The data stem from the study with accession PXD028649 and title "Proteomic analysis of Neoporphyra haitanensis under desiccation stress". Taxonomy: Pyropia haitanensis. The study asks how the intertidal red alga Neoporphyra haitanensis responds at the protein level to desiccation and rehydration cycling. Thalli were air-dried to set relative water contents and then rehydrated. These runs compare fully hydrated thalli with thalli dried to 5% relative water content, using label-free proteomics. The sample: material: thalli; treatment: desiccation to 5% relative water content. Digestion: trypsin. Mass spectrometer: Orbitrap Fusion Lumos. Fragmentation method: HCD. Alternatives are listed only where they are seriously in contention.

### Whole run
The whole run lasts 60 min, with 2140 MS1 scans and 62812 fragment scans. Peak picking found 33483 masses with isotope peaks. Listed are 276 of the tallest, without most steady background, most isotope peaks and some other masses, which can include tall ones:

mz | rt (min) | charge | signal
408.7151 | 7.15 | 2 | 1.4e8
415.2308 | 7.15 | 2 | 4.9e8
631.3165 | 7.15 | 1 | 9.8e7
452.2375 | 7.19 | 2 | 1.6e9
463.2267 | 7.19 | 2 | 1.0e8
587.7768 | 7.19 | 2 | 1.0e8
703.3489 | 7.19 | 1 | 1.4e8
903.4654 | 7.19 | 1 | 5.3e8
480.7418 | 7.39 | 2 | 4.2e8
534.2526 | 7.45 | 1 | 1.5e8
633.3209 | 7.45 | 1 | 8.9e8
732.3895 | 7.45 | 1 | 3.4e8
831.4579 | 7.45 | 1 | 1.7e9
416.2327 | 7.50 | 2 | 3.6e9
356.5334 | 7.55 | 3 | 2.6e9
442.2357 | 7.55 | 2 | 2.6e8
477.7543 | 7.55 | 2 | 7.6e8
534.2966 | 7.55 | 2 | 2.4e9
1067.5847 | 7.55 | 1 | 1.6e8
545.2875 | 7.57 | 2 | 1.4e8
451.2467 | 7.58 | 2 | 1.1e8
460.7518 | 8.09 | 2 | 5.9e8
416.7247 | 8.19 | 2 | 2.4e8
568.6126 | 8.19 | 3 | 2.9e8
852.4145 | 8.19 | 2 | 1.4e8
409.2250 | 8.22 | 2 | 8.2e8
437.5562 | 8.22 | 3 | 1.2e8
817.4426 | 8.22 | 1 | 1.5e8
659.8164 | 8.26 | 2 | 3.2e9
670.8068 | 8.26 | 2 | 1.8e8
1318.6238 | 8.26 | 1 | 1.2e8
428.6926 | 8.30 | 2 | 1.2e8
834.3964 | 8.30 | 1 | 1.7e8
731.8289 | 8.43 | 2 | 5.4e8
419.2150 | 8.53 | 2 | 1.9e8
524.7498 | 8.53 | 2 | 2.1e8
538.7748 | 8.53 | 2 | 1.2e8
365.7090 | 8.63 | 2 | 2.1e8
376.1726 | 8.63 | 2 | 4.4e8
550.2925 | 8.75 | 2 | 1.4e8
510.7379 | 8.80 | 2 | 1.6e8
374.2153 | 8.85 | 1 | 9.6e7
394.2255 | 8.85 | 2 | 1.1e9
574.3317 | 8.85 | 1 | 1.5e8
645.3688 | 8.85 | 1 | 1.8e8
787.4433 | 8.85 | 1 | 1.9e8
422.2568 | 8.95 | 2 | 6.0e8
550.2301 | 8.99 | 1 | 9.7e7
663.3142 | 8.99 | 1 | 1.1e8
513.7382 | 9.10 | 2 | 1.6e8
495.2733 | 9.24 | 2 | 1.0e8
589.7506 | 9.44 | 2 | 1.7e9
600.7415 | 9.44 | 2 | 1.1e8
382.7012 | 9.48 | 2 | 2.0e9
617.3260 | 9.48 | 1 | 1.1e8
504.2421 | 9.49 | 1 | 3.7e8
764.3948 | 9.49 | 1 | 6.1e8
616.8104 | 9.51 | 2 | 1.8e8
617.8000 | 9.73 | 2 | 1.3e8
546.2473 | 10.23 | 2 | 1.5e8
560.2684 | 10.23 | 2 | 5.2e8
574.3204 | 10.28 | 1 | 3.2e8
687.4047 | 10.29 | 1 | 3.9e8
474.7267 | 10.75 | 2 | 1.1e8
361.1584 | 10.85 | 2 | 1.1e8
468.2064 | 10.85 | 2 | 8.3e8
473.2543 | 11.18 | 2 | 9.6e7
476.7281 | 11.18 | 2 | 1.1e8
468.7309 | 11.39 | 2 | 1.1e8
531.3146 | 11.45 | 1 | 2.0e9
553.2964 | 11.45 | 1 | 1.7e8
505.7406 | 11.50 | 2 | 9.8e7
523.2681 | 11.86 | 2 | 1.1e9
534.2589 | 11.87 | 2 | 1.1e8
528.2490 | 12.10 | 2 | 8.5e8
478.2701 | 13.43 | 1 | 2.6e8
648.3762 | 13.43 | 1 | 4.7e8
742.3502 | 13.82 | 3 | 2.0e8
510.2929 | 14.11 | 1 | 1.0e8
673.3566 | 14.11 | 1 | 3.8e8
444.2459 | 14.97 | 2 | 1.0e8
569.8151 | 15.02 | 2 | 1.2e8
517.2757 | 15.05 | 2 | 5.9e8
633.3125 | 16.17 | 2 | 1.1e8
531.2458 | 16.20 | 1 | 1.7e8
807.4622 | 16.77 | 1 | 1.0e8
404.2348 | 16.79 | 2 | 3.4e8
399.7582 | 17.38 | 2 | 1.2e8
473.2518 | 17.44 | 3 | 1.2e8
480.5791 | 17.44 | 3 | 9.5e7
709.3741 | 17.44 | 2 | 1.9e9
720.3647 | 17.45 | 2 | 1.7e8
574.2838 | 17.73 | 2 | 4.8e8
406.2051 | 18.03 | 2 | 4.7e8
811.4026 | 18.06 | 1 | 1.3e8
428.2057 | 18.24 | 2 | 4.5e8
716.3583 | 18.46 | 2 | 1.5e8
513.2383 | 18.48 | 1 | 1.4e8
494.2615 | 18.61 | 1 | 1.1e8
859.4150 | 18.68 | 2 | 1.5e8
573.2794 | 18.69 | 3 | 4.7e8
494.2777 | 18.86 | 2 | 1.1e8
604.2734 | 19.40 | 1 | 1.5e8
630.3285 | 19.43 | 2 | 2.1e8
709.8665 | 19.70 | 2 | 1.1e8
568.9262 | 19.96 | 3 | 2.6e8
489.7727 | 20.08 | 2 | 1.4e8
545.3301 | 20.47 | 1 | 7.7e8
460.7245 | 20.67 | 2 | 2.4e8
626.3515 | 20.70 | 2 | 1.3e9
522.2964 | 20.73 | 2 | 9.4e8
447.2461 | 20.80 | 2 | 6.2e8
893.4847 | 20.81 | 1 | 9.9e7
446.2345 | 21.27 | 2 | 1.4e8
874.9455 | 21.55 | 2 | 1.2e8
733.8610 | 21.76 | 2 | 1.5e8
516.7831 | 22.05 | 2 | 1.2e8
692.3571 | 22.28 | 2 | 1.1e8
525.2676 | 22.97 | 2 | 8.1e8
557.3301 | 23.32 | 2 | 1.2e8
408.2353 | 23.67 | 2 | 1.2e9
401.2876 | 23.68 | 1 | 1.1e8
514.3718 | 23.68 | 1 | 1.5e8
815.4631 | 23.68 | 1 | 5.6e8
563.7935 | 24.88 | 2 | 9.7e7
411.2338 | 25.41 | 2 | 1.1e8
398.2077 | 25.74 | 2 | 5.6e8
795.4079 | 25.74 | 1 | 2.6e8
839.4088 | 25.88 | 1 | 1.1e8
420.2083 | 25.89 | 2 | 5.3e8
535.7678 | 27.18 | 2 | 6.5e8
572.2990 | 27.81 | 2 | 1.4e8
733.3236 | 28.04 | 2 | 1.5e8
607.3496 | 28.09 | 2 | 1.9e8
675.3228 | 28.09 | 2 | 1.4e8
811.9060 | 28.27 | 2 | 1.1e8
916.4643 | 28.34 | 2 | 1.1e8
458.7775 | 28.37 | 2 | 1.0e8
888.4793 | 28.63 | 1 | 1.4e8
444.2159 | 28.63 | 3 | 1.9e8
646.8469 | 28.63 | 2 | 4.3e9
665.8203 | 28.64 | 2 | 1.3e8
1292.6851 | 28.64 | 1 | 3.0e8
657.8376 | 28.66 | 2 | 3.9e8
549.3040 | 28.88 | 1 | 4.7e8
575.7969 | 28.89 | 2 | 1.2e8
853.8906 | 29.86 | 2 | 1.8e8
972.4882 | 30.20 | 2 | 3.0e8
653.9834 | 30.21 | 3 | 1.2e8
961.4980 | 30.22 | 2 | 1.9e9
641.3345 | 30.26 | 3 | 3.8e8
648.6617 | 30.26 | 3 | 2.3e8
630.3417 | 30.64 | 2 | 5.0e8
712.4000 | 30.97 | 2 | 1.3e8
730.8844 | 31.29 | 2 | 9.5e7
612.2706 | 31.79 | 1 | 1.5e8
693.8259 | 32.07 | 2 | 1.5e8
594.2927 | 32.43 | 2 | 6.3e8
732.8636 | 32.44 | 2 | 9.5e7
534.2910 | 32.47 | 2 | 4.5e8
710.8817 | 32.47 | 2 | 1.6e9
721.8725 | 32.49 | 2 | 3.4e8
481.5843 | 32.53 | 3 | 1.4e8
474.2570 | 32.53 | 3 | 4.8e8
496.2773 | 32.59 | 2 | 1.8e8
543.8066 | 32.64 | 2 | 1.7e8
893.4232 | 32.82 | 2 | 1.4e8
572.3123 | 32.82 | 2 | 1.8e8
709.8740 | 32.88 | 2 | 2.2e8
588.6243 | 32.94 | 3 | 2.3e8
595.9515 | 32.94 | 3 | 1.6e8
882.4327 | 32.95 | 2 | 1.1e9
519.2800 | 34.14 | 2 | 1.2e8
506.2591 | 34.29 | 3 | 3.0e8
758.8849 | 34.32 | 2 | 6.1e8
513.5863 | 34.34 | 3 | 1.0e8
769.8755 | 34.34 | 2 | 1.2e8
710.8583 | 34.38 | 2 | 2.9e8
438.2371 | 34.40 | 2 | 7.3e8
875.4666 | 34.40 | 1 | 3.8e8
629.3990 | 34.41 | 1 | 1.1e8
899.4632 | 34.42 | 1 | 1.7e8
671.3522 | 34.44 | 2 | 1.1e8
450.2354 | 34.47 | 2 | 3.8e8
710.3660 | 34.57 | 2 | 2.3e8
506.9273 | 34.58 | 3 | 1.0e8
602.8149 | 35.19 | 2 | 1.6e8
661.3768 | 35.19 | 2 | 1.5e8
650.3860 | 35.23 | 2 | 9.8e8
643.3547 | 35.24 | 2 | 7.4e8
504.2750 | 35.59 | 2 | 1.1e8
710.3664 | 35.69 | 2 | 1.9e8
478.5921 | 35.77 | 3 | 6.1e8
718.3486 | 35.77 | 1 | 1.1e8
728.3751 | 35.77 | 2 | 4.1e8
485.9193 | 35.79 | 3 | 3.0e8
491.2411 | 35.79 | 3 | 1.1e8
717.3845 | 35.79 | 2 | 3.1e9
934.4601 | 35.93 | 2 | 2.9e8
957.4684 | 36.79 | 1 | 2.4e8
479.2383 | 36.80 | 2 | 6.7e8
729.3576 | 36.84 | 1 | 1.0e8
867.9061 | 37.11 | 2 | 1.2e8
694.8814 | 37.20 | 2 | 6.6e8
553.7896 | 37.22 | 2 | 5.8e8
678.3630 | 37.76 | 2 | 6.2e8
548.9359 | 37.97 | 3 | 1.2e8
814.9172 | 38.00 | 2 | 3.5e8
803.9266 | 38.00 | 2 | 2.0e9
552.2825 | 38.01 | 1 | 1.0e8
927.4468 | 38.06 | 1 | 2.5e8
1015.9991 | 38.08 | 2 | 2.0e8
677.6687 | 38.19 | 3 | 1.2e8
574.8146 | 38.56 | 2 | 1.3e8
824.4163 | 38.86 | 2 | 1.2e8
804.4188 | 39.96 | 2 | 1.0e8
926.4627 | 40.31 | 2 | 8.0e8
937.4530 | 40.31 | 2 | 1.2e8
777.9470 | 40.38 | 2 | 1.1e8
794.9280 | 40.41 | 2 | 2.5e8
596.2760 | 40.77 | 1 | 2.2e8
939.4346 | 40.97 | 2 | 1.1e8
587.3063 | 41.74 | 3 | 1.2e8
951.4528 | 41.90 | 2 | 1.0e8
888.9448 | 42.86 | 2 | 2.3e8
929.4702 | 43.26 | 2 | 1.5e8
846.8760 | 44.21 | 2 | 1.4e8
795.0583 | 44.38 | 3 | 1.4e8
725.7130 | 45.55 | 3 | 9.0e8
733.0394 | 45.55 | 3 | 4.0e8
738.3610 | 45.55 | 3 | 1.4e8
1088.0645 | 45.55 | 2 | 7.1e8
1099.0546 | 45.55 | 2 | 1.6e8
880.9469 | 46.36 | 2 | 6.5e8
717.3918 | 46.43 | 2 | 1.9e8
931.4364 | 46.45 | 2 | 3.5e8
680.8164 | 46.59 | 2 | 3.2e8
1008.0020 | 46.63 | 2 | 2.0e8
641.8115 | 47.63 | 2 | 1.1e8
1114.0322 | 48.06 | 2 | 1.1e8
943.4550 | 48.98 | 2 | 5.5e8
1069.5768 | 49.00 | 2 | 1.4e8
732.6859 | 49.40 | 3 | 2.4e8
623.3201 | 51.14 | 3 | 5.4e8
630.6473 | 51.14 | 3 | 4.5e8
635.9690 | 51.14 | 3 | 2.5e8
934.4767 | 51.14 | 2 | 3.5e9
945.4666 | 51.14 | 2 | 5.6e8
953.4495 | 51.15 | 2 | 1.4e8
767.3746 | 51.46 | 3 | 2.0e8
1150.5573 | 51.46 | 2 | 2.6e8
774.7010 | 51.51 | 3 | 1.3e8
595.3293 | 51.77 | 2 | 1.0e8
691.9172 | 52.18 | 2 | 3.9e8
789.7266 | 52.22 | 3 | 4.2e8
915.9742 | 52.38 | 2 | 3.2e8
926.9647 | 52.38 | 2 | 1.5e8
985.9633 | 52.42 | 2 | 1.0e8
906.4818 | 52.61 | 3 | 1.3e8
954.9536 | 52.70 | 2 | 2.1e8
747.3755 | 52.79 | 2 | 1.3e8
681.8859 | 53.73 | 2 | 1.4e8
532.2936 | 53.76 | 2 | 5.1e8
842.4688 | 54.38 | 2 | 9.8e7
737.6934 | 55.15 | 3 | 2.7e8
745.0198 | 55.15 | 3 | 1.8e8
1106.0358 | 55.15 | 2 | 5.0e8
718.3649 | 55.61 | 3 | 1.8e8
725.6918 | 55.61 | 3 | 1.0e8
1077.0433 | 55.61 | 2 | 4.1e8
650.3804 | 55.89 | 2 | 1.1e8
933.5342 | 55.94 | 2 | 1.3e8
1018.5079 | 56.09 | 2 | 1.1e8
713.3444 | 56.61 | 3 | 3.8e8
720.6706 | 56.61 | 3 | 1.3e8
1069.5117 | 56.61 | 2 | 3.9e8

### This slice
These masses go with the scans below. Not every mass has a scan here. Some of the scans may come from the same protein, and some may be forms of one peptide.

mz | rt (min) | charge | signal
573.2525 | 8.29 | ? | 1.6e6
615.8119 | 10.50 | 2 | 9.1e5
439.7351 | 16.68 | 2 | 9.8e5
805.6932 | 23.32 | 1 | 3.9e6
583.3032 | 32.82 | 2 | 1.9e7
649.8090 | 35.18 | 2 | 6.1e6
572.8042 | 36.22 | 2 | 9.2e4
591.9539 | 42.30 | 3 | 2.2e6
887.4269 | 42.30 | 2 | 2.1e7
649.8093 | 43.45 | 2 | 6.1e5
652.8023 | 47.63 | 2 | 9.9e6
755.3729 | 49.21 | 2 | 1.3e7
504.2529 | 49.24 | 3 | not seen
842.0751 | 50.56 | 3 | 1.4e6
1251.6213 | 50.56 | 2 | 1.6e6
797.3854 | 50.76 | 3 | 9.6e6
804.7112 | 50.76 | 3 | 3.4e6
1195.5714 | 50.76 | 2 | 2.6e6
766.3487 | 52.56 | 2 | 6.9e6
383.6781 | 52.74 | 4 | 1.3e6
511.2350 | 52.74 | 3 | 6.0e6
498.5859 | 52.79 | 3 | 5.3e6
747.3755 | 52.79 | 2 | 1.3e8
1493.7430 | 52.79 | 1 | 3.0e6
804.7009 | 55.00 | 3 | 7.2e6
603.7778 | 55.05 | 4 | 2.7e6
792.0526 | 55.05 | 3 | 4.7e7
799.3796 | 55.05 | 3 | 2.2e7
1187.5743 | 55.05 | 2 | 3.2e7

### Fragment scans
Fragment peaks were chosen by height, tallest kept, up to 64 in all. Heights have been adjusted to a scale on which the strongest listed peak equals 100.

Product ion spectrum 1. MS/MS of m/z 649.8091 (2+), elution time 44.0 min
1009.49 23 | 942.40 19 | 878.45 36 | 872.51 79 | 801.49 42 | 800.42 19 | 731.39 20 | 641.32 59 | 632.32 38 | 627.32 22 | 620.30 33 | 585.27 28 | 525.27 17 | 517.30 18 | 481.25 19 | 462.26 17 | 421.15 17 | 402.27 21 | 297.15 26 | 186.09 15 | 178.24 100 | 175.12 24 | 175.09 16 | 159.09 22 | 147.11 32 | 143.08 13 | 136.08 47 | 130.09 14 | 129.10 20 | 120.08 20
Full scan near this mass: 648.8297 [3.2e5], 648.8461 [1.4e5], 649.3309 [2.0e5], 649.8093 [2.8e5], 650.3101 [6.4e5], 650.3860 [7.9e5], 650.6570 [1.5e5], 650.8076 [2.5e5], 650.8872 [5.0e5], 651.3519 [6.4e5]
Peak annotations: 632.32 y6 | 878.45 y8 | 147.11 y1 | 159.09 imm. W | 402.27 y4 | 731.39 y7 | 120.08 imm. F | 129.10 y1-H2O | 517.30 y5 | 421.15 b3 | 130.09 y1-NH3
Candidates: {"WSM[Oxidation]FVDDGVVK": 0.95}
From: PrxR (A0A0A7U1B7, Pyropia haitanensis)

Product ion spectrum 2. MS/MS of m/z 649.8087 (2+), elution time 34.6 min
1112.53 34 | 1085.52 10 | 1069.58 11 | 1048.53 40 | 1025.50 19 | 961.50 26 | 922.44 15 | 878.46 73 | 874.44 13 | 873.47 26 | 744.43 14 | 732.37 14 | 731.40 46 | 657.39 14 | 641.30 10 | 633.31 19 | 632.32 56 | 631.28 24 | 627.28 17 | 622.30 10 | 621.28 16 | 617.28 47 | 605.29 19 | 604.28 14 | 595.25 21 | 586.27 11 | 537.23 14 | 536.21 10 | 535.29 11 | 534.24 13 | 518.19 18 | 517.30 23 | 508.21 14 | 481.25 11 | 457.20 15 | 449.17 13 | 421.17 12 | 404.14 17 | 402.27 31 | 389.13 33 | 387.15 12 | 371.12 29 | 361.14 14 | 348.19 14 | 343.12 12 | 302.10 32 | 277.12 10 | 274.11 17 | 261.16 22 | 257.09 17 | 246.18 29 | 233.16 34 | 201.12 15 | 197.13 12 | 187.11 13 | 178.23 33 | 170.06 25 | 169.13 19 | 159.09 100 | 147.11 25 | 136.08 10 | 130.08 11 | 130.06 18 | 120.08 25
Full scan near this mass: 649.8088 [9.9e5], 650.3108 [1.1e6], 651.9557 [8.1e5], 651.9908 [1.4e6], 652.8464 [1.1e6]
The same precursor as scan 1, but 9 min earlier. The peaks in common include scan 1's y1, y4, y5, y6, y7 and y8.
Peak annotations: 159.09 imm. W | 878.46 y8 | 632.32 y6 | 731.40 y7 | 1048.53 y10-CH4SO | 1112.53 y10 | 402.27 y4 | 246.18 y2 | 961.50 y9-CH4SO | 147.11 y1 | 120.08 imm. F | 517.30 y5 | 1025.50 y9 | 274.11 b2 | 130.08 y1-NH3 | 641.30 prec-NH3^2
Candidates: {"WSM[Oxidation]FVDDGVVK": 0.90, "WSMYVDDGVVK": 0.10}
More than one sequence is compatible with the scan.
From: PrxR (A0A0A7U1B7, Pyropia haitanensis)

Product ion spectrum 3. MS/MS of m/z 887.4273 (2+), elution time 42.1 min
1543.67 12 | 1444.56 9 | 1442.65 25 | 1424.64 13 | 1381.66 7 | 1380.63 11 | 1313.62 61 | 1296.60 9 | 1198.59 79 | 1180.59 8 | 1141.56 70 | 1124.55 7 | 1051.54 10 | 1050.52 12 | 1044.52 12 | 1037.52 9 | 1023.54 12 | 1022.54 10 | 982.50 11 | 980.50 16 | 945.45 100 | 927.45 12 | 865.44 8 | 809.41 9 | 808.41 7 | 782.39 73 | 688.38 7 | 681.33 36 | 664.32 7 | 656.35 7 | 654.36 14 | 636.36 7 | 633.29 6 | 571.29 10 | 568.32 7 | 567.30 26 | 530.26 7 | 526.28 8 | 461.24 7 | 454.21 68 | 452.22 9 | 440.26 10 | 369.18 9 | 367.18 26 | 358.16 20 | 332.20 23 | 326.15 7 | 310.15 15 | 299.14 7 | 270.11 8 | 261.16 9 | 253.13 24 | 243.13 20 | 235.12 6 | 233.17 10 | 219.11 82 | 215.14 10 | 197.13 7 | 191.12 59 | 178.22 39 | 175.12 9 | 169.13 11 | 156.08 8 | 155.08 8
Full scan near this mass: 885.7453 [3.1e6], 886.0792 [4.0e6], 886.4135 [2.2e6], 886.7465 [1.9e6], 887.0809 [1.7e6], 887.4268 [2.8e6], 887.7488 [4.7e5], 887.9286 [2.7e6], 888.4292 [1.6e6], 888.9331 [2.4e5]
Peak annotations: 945.45 y9 | 219.11 b2 | 1198.59 y12 | 782.39 y8 | 1141.56 y11 | 454.21 y5 | 1313.62 y13 | 191.12 a2 | 681.33 y7 | 367.18 y4 | 567.30 y6 | 1442.65 y14 | 253.13 y2 | 332.20 b3 | 358.16 internal-LED | 243.13 internal-LE | 310.15 y3 | 1424.64 y14-H2O | 1044.52 y10 | 927.45 y9-H2O | 169.13 internal-PV-CO | 571.29 y11^2 | 215.14 internal-LE-CO | 1296.60 y13-NH3 | 1180.59 y12-H2O | 155.08 internal-GP | 156.08 y1 | 461.24 b4 | 1124.55 y11-NH3 | 299.14 internal-SGGP | 664.32 y7-NH3 | 197.13 internal-PV | 633.29 b6
Candidates: {"AFLEDGPVYTNISGGPH": 0.99}
From: PrxR (A0A0A7U1B7, Pyropia haitanensis)

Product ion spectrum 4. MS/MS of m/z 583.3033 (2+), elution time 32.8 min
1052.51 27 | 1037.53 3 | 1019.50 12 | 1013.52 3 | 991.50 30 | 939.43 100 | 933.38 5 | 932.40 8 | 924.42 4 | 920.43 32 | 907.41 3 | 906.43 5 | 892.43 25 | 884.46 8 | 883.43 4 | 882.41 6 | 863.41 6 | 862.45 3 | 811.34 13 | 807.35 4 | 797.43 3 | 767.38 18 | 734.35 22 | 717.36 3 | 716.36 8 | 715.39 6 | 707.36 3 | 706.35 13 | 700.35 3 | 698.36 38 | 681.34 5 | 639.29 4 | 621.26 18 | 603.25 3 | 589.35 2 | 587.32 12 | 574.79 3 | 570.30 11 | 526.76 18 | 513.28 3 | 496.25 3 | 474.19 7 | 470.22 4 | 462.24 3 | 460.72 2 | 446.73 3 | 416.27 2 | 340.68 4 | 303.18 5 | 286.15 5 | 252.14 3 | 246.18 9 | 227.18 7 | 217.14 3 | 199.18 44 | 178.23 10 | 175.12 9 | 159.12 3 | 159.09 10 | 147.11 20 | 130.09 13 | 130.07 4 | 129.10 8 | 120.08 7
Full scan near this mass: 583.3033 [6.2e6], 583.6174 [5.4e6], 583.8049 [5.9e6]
Peak annotations: nothing assigned
Candidates: no peptide assigned

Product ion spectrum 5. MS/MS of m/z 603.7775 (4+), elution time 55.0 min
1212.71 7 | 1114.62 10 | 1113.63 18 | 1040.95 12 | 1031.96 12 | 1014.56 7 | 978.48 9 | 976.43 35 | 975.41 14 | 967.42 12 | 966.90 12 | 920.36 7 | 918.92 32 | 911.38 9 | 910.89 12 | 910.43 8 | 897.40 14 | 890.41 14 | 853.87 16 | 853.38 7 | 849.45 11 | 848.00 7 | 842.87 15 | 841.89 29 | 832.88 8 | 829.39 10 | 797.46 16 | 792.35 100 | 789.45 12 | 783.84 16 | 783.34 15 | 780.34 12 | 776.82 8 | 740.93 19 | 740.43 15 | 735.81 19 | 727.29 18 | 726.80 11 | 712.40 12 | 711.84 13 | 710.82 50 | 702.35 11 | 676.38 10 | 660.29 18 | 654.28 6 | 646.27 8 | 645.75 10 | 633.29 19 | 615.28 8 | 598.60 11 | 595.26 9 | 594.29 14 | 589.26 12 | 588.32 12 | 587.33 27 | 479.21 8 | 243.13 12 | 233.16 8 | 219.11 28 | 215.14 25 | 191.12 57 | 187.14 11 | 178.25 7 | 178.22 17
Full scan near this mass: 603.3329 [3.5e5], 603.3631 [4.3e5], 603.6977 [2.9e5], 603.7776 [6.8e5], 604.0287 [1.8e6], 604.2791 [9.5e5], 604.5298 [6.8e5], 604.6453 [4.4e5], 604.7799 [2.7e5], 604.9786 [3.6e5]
Peak annotations: 792.35 y14^2 | 191.12 a2 | 710.82 y13^2 | 976.43 y18^2 | 918.92 y17^2 | 841.89 y15^2 | 219.11 b2 | 215.14 internal-LE-CO | 633.29 b6 | 660.29 y12^2 | 783.84 y14-NH3^2 | 783.34 y14-H2O^2 | 890.41 y16^2 | 1031.96 y19-H2O^2 | 1040.95 y19^2 | 243.13 internal-LE | 967.42 y18-H2O^2 | 829.39 b8 | 832.88 y15-H2O^2 | 615.28 b6-H2O
Candidates: {"AFLEDGPVYTNISGGPHMIENL and a calcium ion in place of two protons (+37.947 Da), position not fixed by the fragments": 0.40}
From: PrxR (A0A0A7U1B7, Pyropia haitanensis), if the peptide is right

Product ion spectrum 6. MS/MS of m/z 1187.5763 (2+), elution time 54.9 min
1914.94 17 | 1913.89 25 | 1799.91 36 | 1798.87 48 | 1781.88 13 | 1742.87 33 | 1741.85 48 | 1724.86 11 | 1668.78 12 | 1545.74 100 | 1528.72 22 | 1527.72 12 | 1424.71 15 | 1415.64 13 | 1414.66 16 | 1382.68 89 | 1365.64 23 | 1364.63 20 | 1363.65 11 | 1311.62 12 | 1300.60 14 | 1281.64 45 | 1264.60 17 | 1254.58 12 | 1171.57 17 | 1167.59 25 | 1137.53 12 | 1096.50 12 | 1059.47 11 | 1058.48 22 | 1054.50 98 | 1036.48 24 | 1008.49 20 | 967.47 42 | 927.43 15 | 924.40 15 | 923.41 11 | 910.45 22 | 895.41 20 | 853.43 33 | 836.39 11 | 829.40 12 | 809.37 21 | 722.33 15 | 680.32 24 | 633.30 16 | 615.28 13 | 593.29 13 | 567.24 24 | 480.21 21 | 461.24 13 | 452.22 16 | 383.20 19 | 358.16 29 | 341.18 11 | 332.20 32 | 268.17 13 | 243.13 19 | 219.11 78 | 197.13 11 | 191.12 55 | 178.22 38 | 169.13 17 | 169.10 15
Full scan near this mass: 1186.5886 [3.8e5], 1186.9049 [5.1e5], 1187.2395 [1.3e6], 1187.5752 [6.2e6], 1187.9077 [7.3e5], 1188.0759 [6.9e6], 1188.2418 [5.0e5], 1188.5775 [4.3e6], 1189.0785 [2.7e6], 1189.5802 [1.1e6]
Against scan 3, the neutral mass is about 600.30 Da heavier. Recurring here: that scan's b2, b3, b4 and b6. Shifted by that mass: that scan's y2 to 853.43 (y7 here), y3 to 910.45 (y8 here), y4 to 967.47 (y9 here), y5 to 1054.50 (y10 here), y6 to 1167.59 (y11 here).
Peak annotations: 1545.74 y14 | 1054.50 y10 | 1382.68 y13 | 219.11 b2 | 191.12 a2 | 1741.85 y16 | 1798.87 y17 | 1281.64 y12 | 967.47 y9 | 853.43 y7 | 332.20 b3 | 358.16 y3-NH3 | 1913.89 y18 | 1167.59 y11 | 1036.48 y10-H2O | 1365.64 y13-NH3 | 910.45 y8 | 1528.72 y14-NH3 | 243.13 internal-LE | 169.13 internal-PV-CO | 1264.60 y12-NH3 | 633.30 b6 | 722.33 internal-PHMIEN | 461.24 b4 | 1781.88 y17-NH3 | 615.28 b6-H2O | 1527.72 y14-H2O | 829.40 b8 | 836.39 y7-NH3 | 1724.86 y16-NH3 | 197.13 internal-PV
Candidates: {"AFLEDGPVYTNISGGPHMIENL": 0.98}
From: PrxR (A0A0A7U1B7, Pyropia haitanensis)

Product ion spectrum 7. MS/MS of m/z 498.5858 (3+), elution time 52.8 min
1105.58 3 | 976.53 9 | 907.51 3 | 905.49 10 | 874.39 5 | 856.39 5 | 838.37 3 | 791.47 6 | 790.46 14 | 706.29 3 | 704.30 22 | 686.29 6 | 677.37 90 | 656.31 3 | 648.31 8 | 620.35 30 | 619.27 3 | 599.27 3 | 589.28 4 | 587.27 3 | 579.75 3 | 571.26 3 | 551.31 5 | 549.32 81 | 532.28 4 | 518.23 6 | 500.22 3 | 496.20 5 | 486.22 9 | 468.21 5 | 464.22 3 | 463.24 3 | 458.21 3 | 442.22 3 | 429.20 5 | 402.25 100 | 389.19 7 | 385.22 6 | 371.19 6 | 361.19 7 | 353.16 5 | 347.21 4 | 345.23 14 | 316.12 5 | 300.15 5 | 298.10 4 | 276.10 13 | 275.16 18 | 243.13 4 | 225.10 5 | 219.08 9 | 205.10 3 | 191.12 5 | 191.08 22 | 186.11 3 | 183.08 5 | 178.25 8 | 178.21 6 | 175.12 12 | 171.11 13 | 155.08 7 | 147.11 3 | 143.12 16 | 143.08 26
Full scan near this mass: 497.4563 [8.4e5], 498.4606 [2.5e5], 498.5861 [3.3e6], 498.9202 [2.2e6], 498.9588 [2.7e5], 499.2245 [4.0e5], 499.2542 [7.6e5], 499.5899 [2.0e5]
Peak annotations: 402.25 y4 | 677.37 y7 | 549.32 y5 | 620.35 y6 | 704.30 b7 | 191.08 a2 | 275.16 y5^2 | 143.12 internal-GL-CO | 790.46 y8 | 345.23 y3 | 276.10 b3 | 171.11 internal-GL | 175.12 y1 | 905.49 y9 | 219.08 b2 | 976.53 y10 | 389.19 b4 | 361.19 a4 | 385.22 y4-NH3 | 686.29 b7-H2O | 518.23 b5 | 874.39 b9 | 300.15 internal-GLE | 856.39 b9-H2O | 429.20 internal-LEAD | 316.12 internal-EAD | 532.28 y5-NH3 | 243.13 internal-LE | 298.10 internal-EAD-H2O | 1105.58 y11 | 500.22 b5-H2O | 571.26 b6-H2O | 205.10 internal-FG
Candidates: {"SMGLEADLGAFGGIR": 0.99}
From: PrxR (A0A0A7U1B7, Pyropia haitanensis)

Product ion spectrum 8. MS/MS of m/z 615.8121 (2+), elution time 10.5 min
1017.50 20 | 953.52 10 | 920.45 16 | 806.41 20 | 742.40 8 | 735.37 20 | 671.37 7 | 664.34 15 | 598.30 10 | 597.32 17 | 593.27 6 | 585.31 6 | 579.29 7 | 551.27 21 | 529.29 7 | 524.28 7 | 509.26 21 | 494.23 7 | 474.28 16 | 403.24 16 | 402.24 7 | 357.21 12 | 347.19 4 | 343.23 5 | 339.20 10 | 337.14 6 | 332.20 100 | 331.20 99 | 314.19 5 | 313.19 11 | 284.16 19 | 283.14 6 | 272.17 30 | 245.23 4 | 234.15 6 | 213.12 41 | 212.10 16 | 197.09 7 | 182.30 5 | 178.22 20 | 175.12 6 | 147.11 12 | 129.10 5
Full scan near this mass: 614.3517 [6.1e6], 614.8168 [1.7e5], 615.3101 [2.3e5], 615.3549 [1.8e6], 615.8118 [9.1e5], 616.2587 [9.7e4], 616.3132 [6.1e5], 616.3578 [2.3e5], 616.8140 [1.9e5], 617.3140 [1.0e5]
Peak annotations: 509.26 y10^2 | 735.37 y7 | 806.41 y8 | 1017.50 y10 | 920.45 y9 | 664.34 y6 | 147.11 y1 | 671.37 y7-CH4SO | 494.23 y4 | 197.09 b2-NH3 | 347.19 y3
Candidates: {"VNPNAAAVM[Oxidation]AEK": 0.99}
From: Uncharacterized protein (I4F81_003535, A0ACC3BTB5, Pyropia yezoensis)

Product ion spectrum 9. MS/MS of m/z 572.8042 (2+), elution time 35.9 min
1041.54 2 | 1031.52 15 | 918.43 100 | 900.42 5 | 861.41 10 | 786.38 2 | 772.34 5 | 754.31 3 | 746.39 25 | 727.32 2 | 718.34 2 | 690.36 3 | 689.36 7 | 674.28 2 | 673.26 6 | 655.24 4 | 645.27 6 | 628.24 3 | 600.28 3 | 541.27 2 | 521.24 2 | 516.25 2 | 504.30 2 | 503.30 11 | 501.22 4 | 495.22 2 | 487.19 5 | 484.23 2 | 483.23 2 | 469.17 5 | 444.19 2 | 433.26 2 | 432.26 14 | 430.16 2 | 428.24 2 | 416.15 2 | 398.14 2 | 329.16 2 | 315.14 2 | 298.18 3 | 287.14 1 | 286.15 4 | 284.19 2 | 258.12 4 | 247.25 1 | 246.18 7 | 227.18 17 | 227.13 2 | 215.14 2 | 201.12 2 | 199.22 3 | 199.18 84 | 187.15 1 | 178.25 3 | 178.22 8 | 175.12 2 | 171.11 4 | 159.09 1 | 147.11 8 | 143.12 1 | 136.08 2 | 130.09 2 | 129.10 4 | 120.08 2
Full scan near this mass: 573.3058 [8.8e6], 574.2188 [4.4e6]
Peak annotations: 918.43 y9 | 199.18 a2 | 746.39 y7 | 227.18 b2 | 1031.52 y10 | 432.26 y3 | 503.30 y4 | 861.41 y8 | 147.11 y1 | 689.36 y6 | 246.18 y2 | 900.42 y9-H2O | 129.10 y1-H2O | 171.11 internal-LG | 130.09 y1-NH3 | 329.16 internal-AAW | 284.19 b3 | 516.25 y10^2 | 159.09 imm. W | 143.12 internal-LG-CO
Candidates: {"LLGDGN[Deamidated]AAWVK": 0.95}
From: PrxR (A0A0A7U1B7, Pyropia haitanensis)

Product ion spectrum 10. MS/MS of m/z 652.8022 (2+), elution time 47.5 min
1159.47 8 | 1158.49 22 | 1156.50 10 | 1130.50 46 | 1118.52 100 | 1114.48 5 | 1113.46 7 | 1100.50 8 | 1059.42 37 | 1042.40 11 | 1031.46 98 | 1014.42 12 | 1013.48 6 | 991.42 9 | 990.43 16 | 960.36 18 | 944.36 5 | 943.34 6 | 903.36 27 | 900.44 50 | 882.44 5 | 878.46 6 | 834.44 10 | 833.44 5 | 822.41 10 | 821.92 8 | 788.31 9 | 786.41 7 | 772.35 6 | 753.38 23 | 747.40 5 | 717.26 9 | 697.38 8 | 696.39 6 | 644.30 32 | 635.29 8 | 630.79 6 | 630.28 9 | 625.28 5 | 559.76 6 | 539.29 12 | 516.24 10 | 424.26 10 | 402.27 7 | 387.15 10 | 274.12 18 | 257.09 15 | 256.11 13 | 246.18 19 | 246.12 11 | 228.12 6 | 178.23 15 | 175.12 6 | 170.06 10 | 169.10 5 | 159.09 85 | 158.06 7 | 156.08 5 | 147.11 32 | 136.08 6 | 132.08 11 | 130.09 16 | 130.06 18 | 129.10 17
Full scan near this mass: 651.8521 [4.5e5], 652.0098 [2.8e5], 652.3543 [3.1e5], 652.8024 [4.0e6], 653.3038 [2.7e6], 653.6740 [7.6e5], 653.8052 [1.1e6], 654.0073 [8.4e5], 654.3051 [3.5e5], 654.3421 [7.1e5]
Relative to scan 2, the neutral mass is about 5.99 Da heavier. The peaks in common include that scan's b2, y1, y2 and y4. Moved by the same mass: that scan's y10 to 1118.52.
Peak annotations: 1118.52 y10 | 159.09 imm. W | 900.44 y8 | 1130.50 a10 | 1059.42 b9 | 644.30 prec-NH3^2 | 147.11 y1 | 753.38 y7 | 1158.49 b10 | 246.18 y2 | 274.12 b2 | 960.36 b8 | 129.10 y1-H2O | 130.09 y1-NH3 | 256.11 b2-H2O | 246.12 a2 | 387.15 b3-H2O | 788.31 b6 | 1100.50 y10-H2O | 402.27 y4 | 1013.48 y9-H2O | 559.76 y10^2 | 882.44 y8-H2O
Candidates: {"WSMFVDDGVVK with a sodium ion in place of a proton (+21.982 Da); the site is not settled": 0.90}
From: PrxR (A0A0A7U1B7, Pyropia haitanensis)

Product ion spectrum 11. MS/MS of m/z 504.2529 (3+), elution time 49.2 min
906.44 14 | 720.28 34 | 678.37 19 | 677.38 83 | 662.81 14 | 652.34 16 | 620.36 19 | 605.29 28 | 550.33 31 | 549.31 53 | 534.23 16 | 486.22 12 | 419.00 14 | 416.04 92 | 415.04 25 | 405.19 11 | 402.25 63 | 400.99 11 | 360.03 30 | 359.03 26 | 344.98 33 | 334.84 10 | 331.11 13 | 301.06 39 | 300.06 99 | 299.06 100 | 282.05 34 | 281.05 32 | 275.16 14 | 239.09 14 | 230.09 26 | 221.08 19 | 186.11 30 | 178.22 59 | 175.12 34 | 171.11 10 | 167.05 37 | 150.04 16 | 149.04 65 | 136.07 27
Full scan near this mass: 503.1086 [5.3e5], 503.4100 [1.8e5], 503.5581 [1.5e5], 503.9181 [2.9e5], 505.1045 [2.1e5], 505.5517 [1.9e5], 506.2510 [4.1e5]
Peak annotations: 677.38 y7 | 402.25 y4 | 549.31 y5 | 720.28 b7 | 175.12 y1 | 620.36 y6 | 534.23 b5 | 275.16 y5^2
Candidates: {"SM[Oxidation]GLEADLGAFGGIR as its M+1 isotope": 0.99}
From: PrxR (A0A0A7U1B7, Pyropia haitanensis)

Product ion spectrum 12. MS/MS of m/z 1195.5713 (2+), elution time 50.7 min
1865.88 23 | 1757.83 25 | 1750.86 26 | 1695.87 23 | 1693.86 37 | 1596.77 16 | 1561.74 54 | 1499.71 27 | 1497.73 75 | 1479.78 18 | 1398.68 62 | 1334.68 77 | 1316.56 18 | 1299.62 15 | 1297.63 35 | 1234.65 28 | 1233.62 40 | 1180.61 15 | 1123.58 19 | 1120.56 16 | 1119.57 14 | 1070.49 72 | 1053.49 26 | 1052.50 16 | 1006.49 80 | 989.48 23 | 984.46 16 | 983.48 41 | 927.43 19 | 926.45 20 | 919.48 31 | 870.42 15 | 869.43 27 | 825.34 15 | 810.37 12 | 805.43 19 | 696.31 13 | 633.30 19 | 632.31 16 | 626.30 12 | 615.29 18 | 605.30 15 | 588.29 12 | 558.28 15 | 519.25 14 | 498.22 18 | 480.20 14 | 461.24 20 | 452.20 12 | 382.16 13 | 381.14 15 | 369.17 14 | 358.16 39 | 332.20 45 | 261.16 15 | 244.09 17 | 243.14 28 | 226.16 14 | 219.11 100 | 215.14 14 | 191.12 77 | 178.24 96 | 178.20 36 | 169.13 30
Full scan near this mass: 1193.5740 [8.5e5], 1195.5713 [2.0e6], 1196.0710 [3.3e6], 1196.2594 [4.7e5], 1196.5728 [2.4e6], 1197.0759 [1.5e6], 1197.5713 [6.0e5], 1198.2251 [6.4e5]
Relative to scan 6, the neutral mass is about 15.99 Da heavier. Shared peaks include that scan's b2, b3 and b4. Moved by the same mass: that scan's y7 to 869.43, y8 to 926.45, y9 to 983.48, y10 to 1070.49, y12 to 1297.63.
Peak annotations: 219.11 b2 | 1006.49 y10-CH4SO | 1334.68 y13-CH4SO | 191.12 a2 | 1497.73 y14-CH4SO | 1070.49 y10 | 1398.68 y13 | 1561.74 y14 | 332.20 b3 | 983.48 y9 | 1233.62 y12-CH4SO | 358.16 y3-NH3 | 1693.86 y16-CH4SO | 1297.63 y12 | 869.43 y7 | 1757.83 y16 | 461.24 b4 | 926.45 y8 | 615.29 b6-H2O | 1052.50 y10-H2O | 870.42 y16-H2O^2
Candidates: {"AFLEDGPVYTNISGGPHM[Oxidation]IENL": 0.98}
From: PrxR (A0A0A7U1B7, Pyropia haitanensis)

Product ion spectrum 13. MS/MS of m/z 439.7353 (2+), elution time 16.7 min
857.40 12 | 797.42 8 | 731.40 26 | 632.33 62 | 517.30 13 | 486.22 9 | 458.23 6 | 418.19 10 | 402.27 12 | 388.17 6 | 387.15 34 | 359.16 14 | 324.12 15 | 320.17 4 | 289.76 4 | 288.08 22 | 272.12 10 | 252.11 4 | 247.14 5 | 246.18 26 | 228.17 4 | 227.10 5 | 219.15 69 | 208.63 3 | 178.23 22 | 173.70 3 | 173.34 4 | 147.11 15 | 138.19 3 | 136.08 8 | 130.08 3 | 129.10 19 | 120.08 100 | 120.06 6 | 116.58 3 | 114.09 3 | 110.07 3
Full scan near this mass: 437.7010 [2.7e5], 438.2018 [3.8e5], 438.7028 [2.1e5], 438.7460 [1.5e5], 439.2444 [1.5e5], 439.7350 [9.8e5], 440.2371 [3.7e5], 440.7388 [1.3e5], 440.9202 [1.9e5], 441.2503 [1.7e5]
Relative to scan 2, this peptide measures about 420.15 Da lighter. The peaks in common include that scan's y1, y2, y4, y5, y6 and y7.
Peak annotations: 120.08 imm. F | 219.15 a2 | 632.33 y6 | 387.15 internal-VDDG | 246.18 y2 | 731.40 y7 | 288.08 internal-DDG | 129.10 y1-H2O | 147.11 y1 | 517.30 y5 | 402.27 y4 | 272.12 internal-DGV | 247.14 b2 | 228.17 y2-H2O | 130.08 y1-NH3
Candidates: {"FVDDGVVK": 0.99}
From: PrxR (A0A0A7U1B7, Pyropia haitanensis)

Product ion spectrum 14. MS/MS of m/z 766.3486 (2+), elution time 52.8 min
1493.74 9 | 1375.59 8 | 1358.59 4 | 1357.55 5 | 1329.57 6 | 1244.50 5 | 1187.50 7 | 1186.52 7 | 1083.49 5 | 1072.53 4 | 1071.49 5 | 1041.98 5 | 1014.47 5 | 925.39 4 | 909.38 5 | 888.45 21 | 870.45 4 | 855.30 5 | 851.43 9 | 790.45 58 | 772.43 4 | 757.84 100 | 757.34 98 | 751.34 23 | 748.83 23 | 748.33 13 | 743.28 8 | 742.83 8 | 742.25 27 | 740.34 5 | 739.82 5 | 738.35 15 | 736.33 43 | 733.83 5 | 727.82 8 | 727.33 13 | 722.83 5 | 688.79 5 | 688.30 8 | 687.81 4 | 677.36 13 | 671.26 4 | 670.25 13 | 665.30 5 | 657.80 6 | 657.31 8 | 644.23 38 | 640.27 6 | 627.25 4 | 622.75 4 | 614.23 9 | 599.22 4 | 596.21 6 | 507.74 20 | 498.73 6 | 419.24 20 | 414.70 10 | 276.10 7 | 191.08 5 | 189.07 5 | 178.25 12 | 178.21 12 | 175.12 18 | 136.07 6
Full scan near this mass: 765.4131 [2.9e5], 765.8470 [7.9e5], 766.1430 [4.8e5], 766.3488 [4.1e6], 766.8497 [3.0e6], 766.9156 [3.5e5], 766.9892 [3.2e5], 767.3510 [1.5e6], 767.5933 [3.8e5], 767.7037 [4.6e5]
Relative to scan 7, the neutral mass is about 37.95 Da heavier. Shared peaks include scan 7's b3, y1, y7 and y8. Shifted by that mass: scan 7's b7 to 742.25, y10 to 1014.47.
Peak annotations: 757.84 prec-NH3^2 | 757.34 prec-H2O^2 | 790.45 y8 | 742.25 b7 | 507.74 y10^2 | 175.12 y1 | 677.36 y7 | 657.31 y13^2 | 276.10 b3 | 1329.57 a14 | 498.73 y10-H2O^2 | 855.30 b8 | 1244.50 b13 | 1357.55 b14 | 191.08 a2 | 189.07 internal-MG | 722.83 y14^2 | 1014.47 y10
Candidates: {"SMGLEADLGAFGGIR plus a calcium ion in place of two protons (+37.947 Da), site not determined": 0.90}
From: PrxR (A0A0A7U1B7, Pyropia haitanensis)

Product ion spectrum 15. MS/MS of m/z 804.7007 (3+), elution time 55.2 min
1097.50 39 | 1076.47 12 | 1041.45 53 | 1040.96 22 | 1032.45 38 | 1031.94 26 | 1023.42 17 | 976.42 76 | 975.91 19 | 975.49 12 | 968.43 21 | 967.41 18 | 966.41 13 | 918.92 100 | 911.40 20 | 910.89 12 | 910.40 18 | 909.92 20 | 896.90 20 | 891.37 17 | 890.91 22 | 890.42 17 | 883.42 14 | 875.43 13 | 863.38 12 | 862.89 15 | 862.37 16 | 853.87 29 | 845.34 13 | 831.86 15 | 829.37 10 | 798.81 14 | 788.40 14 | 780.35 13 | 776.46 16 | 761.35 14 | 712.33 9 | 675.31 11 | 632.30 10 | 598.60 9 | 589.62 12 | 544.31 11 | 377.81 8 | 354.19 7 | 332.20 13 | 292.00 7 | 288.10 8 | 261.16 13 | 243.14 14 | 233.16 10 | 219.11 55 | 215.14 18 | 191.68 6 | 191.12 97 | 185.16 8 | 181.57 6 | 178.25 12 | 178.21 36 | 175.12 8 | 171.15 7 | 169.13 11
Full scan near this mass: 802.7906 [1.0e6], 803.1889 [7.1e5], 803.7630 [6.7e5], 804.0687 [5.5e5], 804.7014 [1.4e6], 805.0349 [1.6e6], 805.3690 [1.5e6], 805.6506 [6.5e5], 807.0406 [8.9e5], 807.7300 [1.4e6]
Peak annotations: 918.92 y17^2 | 191.12 a2 | 976.42 y18^2 | 219.11 b2 | 1041.45 y19^2 M+1 | 1097.50 y20^2 | 1032.45 y19-NH3^2 | 1031.94 y19-H2O^2 | 1040.96 y19^2 | 909.92 y17-H2O^2 | 967.41 y18-H2O^2 | 910.40 y17-NH3^2 | 215.14 internal-LE-CO | 891.37 y7 | 890.42 y16^2 | 243.14 internal-LE | 261.16 internal-FL | 332.20 b3 | 233.16 internal-FL-CO | 712.33 b7-H2O
Candidates: {"AFLEDGPVYTNISGGPHMIENL, carrying a calcium ion in place of two protons (+37.947 Da) at an undetermined site": 0.35}
From: PrxR (A0A0A7U1B7, Pyropia haitanensis), if the peptide is right

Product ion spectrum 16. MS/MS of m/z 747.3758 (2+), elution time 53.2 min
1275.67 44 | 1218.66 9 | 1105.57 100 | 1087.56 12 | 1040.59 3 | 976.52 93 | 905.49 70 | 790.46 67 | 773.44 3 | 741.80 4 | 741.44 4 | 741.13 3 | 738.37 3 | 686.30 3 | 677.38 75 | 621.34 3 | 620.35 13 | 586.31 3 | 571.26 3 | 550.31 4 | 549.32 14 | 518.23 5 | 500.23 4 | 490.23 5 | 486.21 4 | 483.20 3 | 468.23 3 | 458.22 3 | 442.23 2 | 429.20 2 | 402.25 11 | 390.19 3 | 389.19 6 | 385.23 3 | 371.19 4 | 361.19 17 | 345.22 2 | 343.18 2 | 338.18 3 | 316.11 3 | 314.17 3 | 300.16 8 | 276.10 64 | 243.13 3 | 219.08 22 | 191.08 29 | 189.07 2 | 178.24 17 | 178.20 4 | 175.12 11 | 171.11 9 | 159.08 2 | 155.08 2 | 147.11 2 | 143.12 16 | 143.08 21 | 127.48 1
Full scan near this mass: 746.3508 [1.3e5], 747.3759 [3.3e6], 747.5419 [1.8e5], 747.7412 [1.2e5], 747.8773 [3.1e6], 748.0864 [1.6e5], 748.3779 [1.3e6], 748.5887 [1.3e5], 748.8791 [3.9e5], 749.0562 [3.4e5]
Same neutral mass as scan 7, at another charge and at about the same time. Recurring here: scan 7's y4, y5, y6, y7, y8, y9, y10 and y11.
Peak annotations: 1105.57 y11 | 976.52 y10 | 677.38 y7 | 905.49 y9 | 790.46 y8 | 276.10 b3 | 1275.67 y13 | 191.08 a2 | 219.08 b2 | 361.19 a4 | 143.12 internal-GL-CO | 549.32 y5 | 620.35 y6 | 1087.56 y11-H2O | 175.12 y1 | 402.25 y4 | 171.11 internal-GL | 1218.66 y12 | 300.16 internal-GLE | 389.19 b4 | 518.23 b5 | 500.23 b5-H2O | 243.13 internal-LE | 738.37 prec-H2O^2 | 571.26 b6-H2O | 773.44 y8-NH3 | 316.11 internal-EAD | 314.17 internal-LEA | 385.23 y4-NH3 | 345.22 y3 | 189.07 internal-MG | 429.20 internal-LEAD
Candidates: {"SMGLEADLGAFGGIR": 0.99}
From: PrxR (A0A0A7U1B7, Pyropia haitanensis)

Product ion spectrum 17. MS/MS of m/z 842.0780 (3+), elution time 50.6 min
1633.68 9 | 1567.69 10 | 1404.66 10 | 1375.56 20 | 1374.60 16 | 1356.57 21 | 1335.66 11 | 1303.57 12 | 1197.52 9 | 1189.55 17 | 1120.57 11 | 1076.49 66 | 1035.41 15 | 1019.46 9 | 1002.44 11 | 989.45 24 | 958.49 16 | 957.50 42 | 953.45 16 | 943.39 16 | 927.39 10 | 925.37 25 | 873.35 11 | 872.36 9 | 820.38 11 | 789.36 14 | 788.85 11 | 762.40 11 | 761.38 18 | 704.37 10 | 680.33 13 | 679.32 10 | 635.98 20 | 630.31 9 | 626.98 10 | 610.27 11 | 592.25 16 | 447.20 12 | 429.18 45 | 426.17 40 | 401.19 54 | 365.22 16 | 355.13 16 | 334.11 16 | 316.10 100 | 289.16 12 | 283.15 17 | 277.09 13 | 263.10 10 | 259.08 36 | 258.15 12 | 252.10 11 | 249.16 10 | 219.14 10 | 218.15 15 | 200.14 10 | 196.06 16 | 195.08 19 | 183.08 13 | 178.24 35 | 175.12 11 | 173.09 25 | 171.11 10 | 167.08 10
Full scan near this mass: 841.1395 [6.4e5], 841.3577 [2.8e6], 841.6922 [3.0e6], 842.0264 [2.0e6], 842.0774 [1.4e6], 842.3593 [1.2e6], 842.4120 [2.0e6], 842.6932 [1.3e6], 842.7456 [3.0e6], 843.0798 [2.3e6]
Peak annotations: 1076.49 y10 | 957.50 b9 | 989.45 y9 | 761.38 b7 | 1189.55 y11 | 1120.57 b10 | 1335.66 b12 | 200.14 b2 | 704.37 b6 | 1404.66 y13
Candidates: {"KAFLEDGPVYTNISGGPHMIENL plus a sodium ion in place of a proton (+21.982 Da), site not determined": 0.40}
From: PrxR (A0A0A7U1B7, Pyropia haitanensis), if the peptide is right

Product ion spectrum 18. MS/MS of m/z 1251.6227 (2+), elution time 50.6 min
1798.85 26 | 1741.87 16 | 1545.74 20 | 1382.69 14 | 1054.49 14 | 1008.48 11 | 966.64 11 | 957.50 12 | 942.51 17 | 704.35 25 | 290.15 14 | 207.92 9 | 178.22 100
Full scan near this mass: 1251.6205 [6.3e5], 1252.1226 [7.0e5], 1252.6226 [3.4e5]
Relative to scan 6, the neutral mass is about 128.09 Da heavier. Recurring here: scan 6's y10, y13, y14, y16 and y17. Moved by the same mass: scan 6's b8 to 957.50 (b9 here).
Peak annotations: 1798.85 y17 | 704.35 b6 | 1545.74 y14 | 1741.87 y16 | 1382.69 y13 | 1054.49 y10 | 957.50 b9
Candidates: {"KAFLEDGPVYTNISGGPHMIENL": 0.60}
From: PrxR (A0A0A7U1B7, Pyropia haitanensis), if the peptide is right

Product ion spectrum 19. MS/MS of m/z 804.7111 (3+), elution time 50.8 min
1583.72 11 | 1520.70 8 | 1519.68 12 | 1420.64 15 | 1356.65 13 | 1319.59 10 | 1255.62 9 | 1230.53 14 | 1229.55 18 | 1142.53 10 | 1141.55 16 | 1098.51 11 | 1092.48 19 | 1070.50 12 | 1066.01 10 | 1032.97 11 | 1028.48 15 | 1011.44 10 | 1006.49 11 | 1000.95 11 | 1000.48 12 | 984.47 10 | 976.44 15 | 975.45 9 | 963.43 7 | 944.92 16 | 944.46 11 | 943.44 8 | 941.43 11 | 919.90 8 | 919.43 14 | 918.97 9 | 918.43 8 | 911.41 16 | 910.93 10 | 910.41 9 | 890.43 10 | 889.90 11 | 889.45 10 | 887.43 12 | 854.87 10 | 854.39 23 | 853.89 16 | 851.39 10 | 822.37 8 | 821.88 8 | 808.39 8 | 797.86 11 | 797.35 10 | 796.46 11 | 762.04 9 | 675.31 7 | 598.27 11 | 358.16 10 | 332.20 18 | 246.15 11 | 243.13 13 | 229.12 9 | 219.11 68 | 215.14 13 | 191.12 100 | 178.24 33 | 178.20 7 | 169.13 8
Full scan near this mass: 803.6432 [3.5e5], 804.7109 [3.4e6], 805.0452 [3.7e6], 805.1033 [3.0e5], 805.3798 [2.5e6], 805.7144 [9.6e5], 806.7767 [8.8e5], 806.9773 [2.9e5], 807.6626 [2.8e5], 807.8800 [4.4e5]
Peak annotations: 191.12 a2 | 219.11 b2 | 1092.48 y10 | 332.20 b3 | 976.44 y18^2 | 1420.64 y13 | 1356.65 y13-CH4SO | 246.15 y2 | 1583.72 y14 | 1319.59 y12 | 358.16 internal-LED | 890.43 y16^2 | 910.41 y17-NH3^2 | 229.12 y2-NH3 | 943.44 b18-NH3^2
Candidates: {"AFLEDGPVYTNISGGPHM[Oxidation]IENL with a sodium ion in place of a proton (+21.982 Da); the site is not settled": 0.40}
From: PrxR (A0A0A7U1B7, Pyropia haitanensis), if the peptide is right

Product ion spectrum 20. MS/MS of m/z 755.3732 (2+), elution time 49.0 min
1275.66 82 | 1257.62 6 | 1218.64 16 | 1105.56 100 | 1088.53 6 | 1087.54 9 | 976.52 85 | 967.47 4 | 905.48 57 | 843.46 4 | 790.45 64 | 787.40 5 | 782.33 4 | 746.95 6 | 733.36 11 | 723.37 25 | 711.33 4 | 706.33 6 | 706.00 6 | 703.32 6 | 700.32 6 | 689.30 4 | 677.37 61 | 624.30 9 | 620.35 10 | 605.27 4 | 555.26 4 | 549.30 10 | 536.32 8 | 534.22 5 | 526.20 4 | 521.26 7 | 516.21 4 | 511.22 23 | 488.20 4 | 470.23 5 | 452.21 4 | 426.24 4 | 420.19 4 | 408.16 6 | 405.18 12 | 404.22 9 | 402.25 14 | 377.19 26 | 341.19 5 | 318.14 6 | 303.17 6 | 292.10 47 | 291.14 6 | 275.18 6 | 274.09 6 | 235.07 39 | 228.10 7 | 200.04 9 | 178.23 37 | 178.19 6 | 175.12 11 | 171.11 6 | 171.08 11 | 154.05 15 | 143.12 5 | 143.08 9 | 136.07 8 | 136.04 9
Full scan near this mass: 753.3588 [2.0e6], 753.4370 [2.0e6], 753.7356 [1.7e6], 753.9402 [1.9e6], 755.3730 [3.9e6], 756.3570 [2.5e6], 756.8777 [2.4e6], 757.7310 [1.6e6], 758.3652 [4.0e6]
Relative to scan 16, the neutral mass is about 15.99 Da heavier. Recurring here: scan 16's y6, y7, y8, y9, y10, y11, y12 and y13. Shifted by that mass: scan 16's b2 to 235.07, b3 to 292.10, b4 to 405.18, b5 to 534.22.
Peak annotations: 1105.56 y11 | 976.52 y10 | 1275.66 y13 | 790.45 y8 | 677.37 y7 | 905.48 y9 | 292.10 b3 | 235.07 b2 | 377.19 a4 | 723.37 prec-CH4SO^2 | 1218.64 y12 | 402.25 y4 | 405.18 b4 | 175.12 y1 | 171.08 b2-CH4SO | 620.35 y6 | 1087.54 y11-H2O | 228.10 b3-CH4SO | 1088.53 y11-NH3 | 274.09 b3-H2O | 534.22 b5 | 516.21 b5-H2O
Candidates: {"SM[Oxidation]GLEADLGAFGGIR": 0.99}
From: PrxR (A0A0A7U1B7, Pyropia haitanensis)

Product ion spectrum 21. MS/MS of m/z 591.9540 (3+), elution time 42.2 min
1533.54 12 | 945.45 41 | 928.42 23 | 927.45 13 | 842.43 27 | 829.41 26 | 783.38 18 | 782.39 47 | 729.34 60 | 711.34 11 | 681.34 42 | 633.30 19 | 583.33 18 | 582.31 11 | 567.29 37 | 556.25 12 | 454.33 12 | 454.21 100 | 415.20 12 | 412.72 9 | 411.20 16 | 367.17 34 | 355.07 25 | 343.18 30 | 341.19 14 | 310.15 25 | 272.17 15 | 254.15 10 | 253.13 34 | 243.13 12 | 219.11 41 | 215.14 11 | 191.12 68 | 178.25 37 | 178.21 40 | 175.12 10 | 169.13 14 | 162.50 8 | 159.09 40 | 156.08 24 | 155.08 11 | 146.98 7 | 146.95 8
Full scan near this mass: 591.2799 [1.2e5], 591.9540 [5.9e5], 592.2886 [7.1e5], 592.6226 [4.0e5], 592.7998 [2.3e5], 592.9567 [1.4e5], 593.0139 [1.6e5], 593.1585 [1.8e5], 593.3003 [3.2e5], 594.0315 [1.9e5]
Same neutral mass as scan 3, at another charge and at about the same time. The peaks in common include that scan's y2, y3, y4, y5, y6, y7, y8 and y9.
Peak annotations: 454.21 y5 | 191.12 a2 | 782.39 y8 | 681.34 y7 | 219.11 b2 | 945.45 y9 | 567.29 y6 | 253.13 y2 | 367.17 y4 | 829.41 b8 | 310.15 y3 | 156.08 y1 | 928.42 y9-NH3 | 243.13 internal-LE | 155.08 internal-GP | 215.14 internal-LE-CO | 254.15 internal-GPV
Candidates: {"AFLEDGPVYTNISGGPH": 0.99}
From: PrxR (A0A0A7U1B7, Pyropia haitanensis)

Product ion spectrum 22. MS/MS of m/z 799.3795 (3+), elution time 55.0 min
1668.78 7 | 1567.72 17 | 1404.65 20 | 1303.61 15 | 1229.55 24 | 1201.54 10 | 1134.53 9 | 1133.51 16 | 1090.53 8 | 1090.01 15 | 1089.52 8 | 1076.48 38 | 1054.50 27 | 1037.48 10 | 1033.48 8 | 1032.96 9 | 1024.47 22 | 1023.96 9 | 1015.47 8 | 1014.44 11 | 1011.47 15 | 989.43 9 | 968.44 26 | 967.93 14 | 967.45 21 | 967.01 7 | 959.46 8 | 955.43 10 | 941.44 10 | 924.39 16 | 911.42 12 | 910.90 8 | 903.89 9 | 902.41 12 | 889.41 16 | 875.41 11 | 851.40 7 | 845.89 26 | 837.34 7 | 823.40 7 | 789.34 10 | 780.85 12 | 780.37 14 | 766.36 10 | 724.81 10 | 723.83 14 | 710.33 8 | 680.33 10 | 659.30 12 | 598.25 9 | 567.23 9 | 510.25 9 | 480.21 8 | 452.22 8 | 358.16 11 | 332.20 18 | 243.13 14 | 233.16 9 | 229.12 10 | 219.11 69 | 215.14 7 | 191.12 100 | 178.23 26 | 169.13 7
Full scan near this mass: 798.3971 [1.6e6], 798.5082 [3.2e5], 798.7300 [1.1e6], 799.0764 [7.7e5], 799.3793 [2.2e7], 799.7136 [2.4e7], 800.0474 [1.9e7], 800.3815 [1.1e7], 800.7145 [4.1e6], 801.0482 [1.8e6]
Peak annotations: 191.12 a2 | 219.11 b2 | 1076.48 y10 | 968.44 y18^2 | 1024.47 y19-NH3^2 | 1404.65 y13 | 332.20 b3 | 1567.72 y14 | 1303.61 y12 | 1090.01 y20^2 M+1 | 243.13 internal-LE | 902.41 y17-NH3^2 | 875.41 y7 | 358.16 internal-LED | 229.12 y2-NH3 | 1023.96 y19-H2O^2 | 1032.96 y19^2 | 989.43 y9 | 510.25 y4 | 959.46 y18-H2O^2 | 1089.52 y20^2 | 215.14 internal-LE-CO
Candidates: {"AFLEDGPVYTNISGGPHMIENL plus a sodium ion in place of a proton (+21.982 Da), site not determined": 0.40}
From: PrxR (A0A0A7U1B7, Pyropia haitanensis), if the peptide is right

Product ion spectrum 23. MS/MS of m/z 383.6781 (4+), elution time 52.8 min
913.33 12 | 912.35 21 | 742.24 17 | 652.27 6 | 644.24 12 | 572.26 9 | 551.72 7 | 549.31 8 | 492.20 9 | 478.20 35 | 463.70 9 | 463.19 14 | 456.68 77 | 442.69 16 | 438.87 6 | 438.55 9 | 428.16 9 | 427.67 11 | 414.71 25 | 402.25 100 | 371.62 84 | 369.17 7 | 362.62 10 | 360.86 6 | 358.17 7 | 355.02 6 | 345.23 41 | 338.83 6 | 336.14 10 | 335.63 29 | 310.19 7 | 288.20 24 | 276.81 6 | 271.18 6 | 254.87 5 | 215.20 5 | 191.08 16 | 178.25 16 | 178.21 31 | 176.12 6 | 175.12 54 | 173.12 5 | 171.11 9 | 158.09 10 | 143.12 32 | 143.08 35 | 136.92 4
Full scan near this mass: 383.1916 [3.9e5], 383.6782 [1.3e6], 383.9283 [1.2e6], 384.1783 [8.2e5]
Compared with scan 16, this peptide measures about 37.95 Da heavier. The peaks in common include scan 16's y1, y3, y4 and y5.
Peak annotations: 402.25 y4 | 175.12 y1 | 345.23 y3 | 288.20 y2 | 912.35 b9 | 742.24 b7 | 191.08 a2 | 158.09 y1-NH3 | 572.26 y11^2 | 549.31 y5 | 271.18 y2-NH3 | 173.12 y3^2
Candidates: {"SMGLEADLGAFGGIR, carrying a calcium ion in place of two protons (+37.947 Da) at an undetermined site": 0.90}
From: PrxR (A0A0A7U1B7, Pyropia haitanensis)

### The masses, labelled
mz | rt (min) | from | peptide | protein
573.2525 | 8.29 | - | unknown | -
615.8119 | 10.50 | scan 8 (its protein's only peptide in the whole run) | VNPNAAAVM[Oxidation]AEK | Uncharacterized protein (A0ACC3BTB5) (rests on one peptide)
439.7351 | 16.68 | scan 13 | FVDDGVVK | PrxR (A0A0A7U1B7)
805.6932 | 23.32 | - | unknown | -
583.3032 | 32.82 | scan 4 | unknown | -
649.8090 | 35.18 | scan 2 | WSM[Oxidation]FVDDGVVK | PrxR (A0A0A7U1B7)
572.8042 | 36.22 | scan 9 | LLGDGN[Deamidated]AAWVK | PrxR (A0A0A7U1B7)
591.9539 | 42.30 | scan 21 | AFLEDGPVYTNISGGPH | PrxR (A0A0A7U1B7)
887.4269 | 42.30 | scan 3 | AFLEDGPVYTNISGGPH | PrxR (A0A0A7U1B7)
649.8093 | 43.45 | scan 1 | WSM[Oxidation]FVDDGVVK | PrxR (A0A0A7U1B7)
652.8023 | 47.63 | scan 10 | WSMFVDDGVVK and a sodium ion in place of a proton (+21.982 Da), position not fixed by the fragments | PrxR (A0A0A7U1B7)
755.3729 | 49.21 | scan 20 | SM[Oxidation]GLEADLGAFGGIR | PrxR (A0A0A7U1B7)
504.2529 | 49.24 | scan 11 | SM[Oxidation]GLEADLGAFGGIR as its M+1 isotope | PrxR (A0A0A7U1B7)
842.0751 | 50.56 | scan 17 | KAFLEDGPVYTNISGGPHMIENL + a sodium ion in place of a proton (+21.982 Da) (site open) (only a guess) | PrxR (A0A0A7U1B7), if the peptide is right
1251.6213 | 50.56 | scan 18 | KAFLEDGPVYTNISGGPHMIENL (uncertain) | PrxR (A0A0A7U1B7), if the peptide is right
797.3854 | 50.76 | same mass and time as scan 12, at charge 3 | AFLEDGPVYTNISGGPHM[Oxidation]IENL | PrxR (A0A0A7U1B7)
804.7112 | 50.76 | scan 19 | AFLEDGPVYTNISGGPHM[Oxidation]IENL and a sodium ion in place of a proton (+21.982 Da), position not fixed by the fragments (only a guess) | PrxR (A0A0A7U1B7), if the peptide is right
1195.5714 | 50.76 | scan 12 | AFLEDGPVYTNISGGPHM[Oxidation]IENL | PrxR (A0A0A7U1B7)
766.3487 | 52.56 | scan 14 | SMGLEADLGAFGGIR with a calcium ion in place of two protons (+37.947 Da) (unlocalised) | PrxR (A0A0A7U1B7)
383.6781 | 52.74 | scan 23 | SMGLEADLGAFGGIR plus a calcium ion in place of two protons (+37.947 Da), site not determined | PrxR (A0A0A7U1B7)
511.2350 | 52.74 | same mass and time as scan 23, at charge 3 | SMGLEADLGAFGGIR with a calcium ion in place of two protons (+37.947 Da); the site is not settled | PrxR (A0A0A7U1B7)
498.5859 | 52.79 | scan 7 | SMGLEADLGAFGGIR | PrxR (A0A0A7U1B7)
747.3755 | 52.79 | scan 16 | SMGLEADLGAFGGIR | PrxR (A0A0A7U1B7)
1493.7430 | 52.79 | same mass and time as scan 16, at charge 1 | SMGLEADLGAFGGIR | PrxR (A0A0A7U1B7)
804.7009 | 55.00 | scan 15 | AFLEDGPVYTNISGGPHMIENL, carrying a calcium ion in place of two protons (+37.947 Da) at an undetermined site (only a guess) | PrxR (A0A0A7U1B7), if the peptide is right
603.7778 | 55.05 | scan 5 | AFLEDGPVYTNISGGPHMIENL plus a calcium ion in place of two protons (+37.947 Da), site not determined (only a guess) | PrxR (A0A0A7U1B7), if the peptide is right
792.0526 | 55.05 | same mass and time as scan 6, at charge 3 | AFLEDGPVYTNISGGPHMIENL | PrxR (A0A0A7U1B7)
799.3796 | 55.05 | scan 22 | AFLEDGPVYTNISGGPHMIENL with a sodium ion in place of a proton (+21.982 Da); the site is not settled (only a guess) | PrxR (A0A0A7U1B7), if the peptide is right
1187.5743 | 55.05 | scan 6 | AFLEDGPVYTNISGGPHMIENL | PrxR (A0A0A7U1B7)

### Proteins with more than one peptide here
- Scans 1, 2, 3, 6, 7, 9, 10, 11, 12, 13, 14, 16, 20, 21 and 23: 6 peptides of PrxR (A0A0A7U1B7, Pyropia haitanensis). These scans cover residues 100-125, 129-139 and 141-162 of its 162 residues. Scans 5, 15, 17, 18, 19 and 22 may belong here too.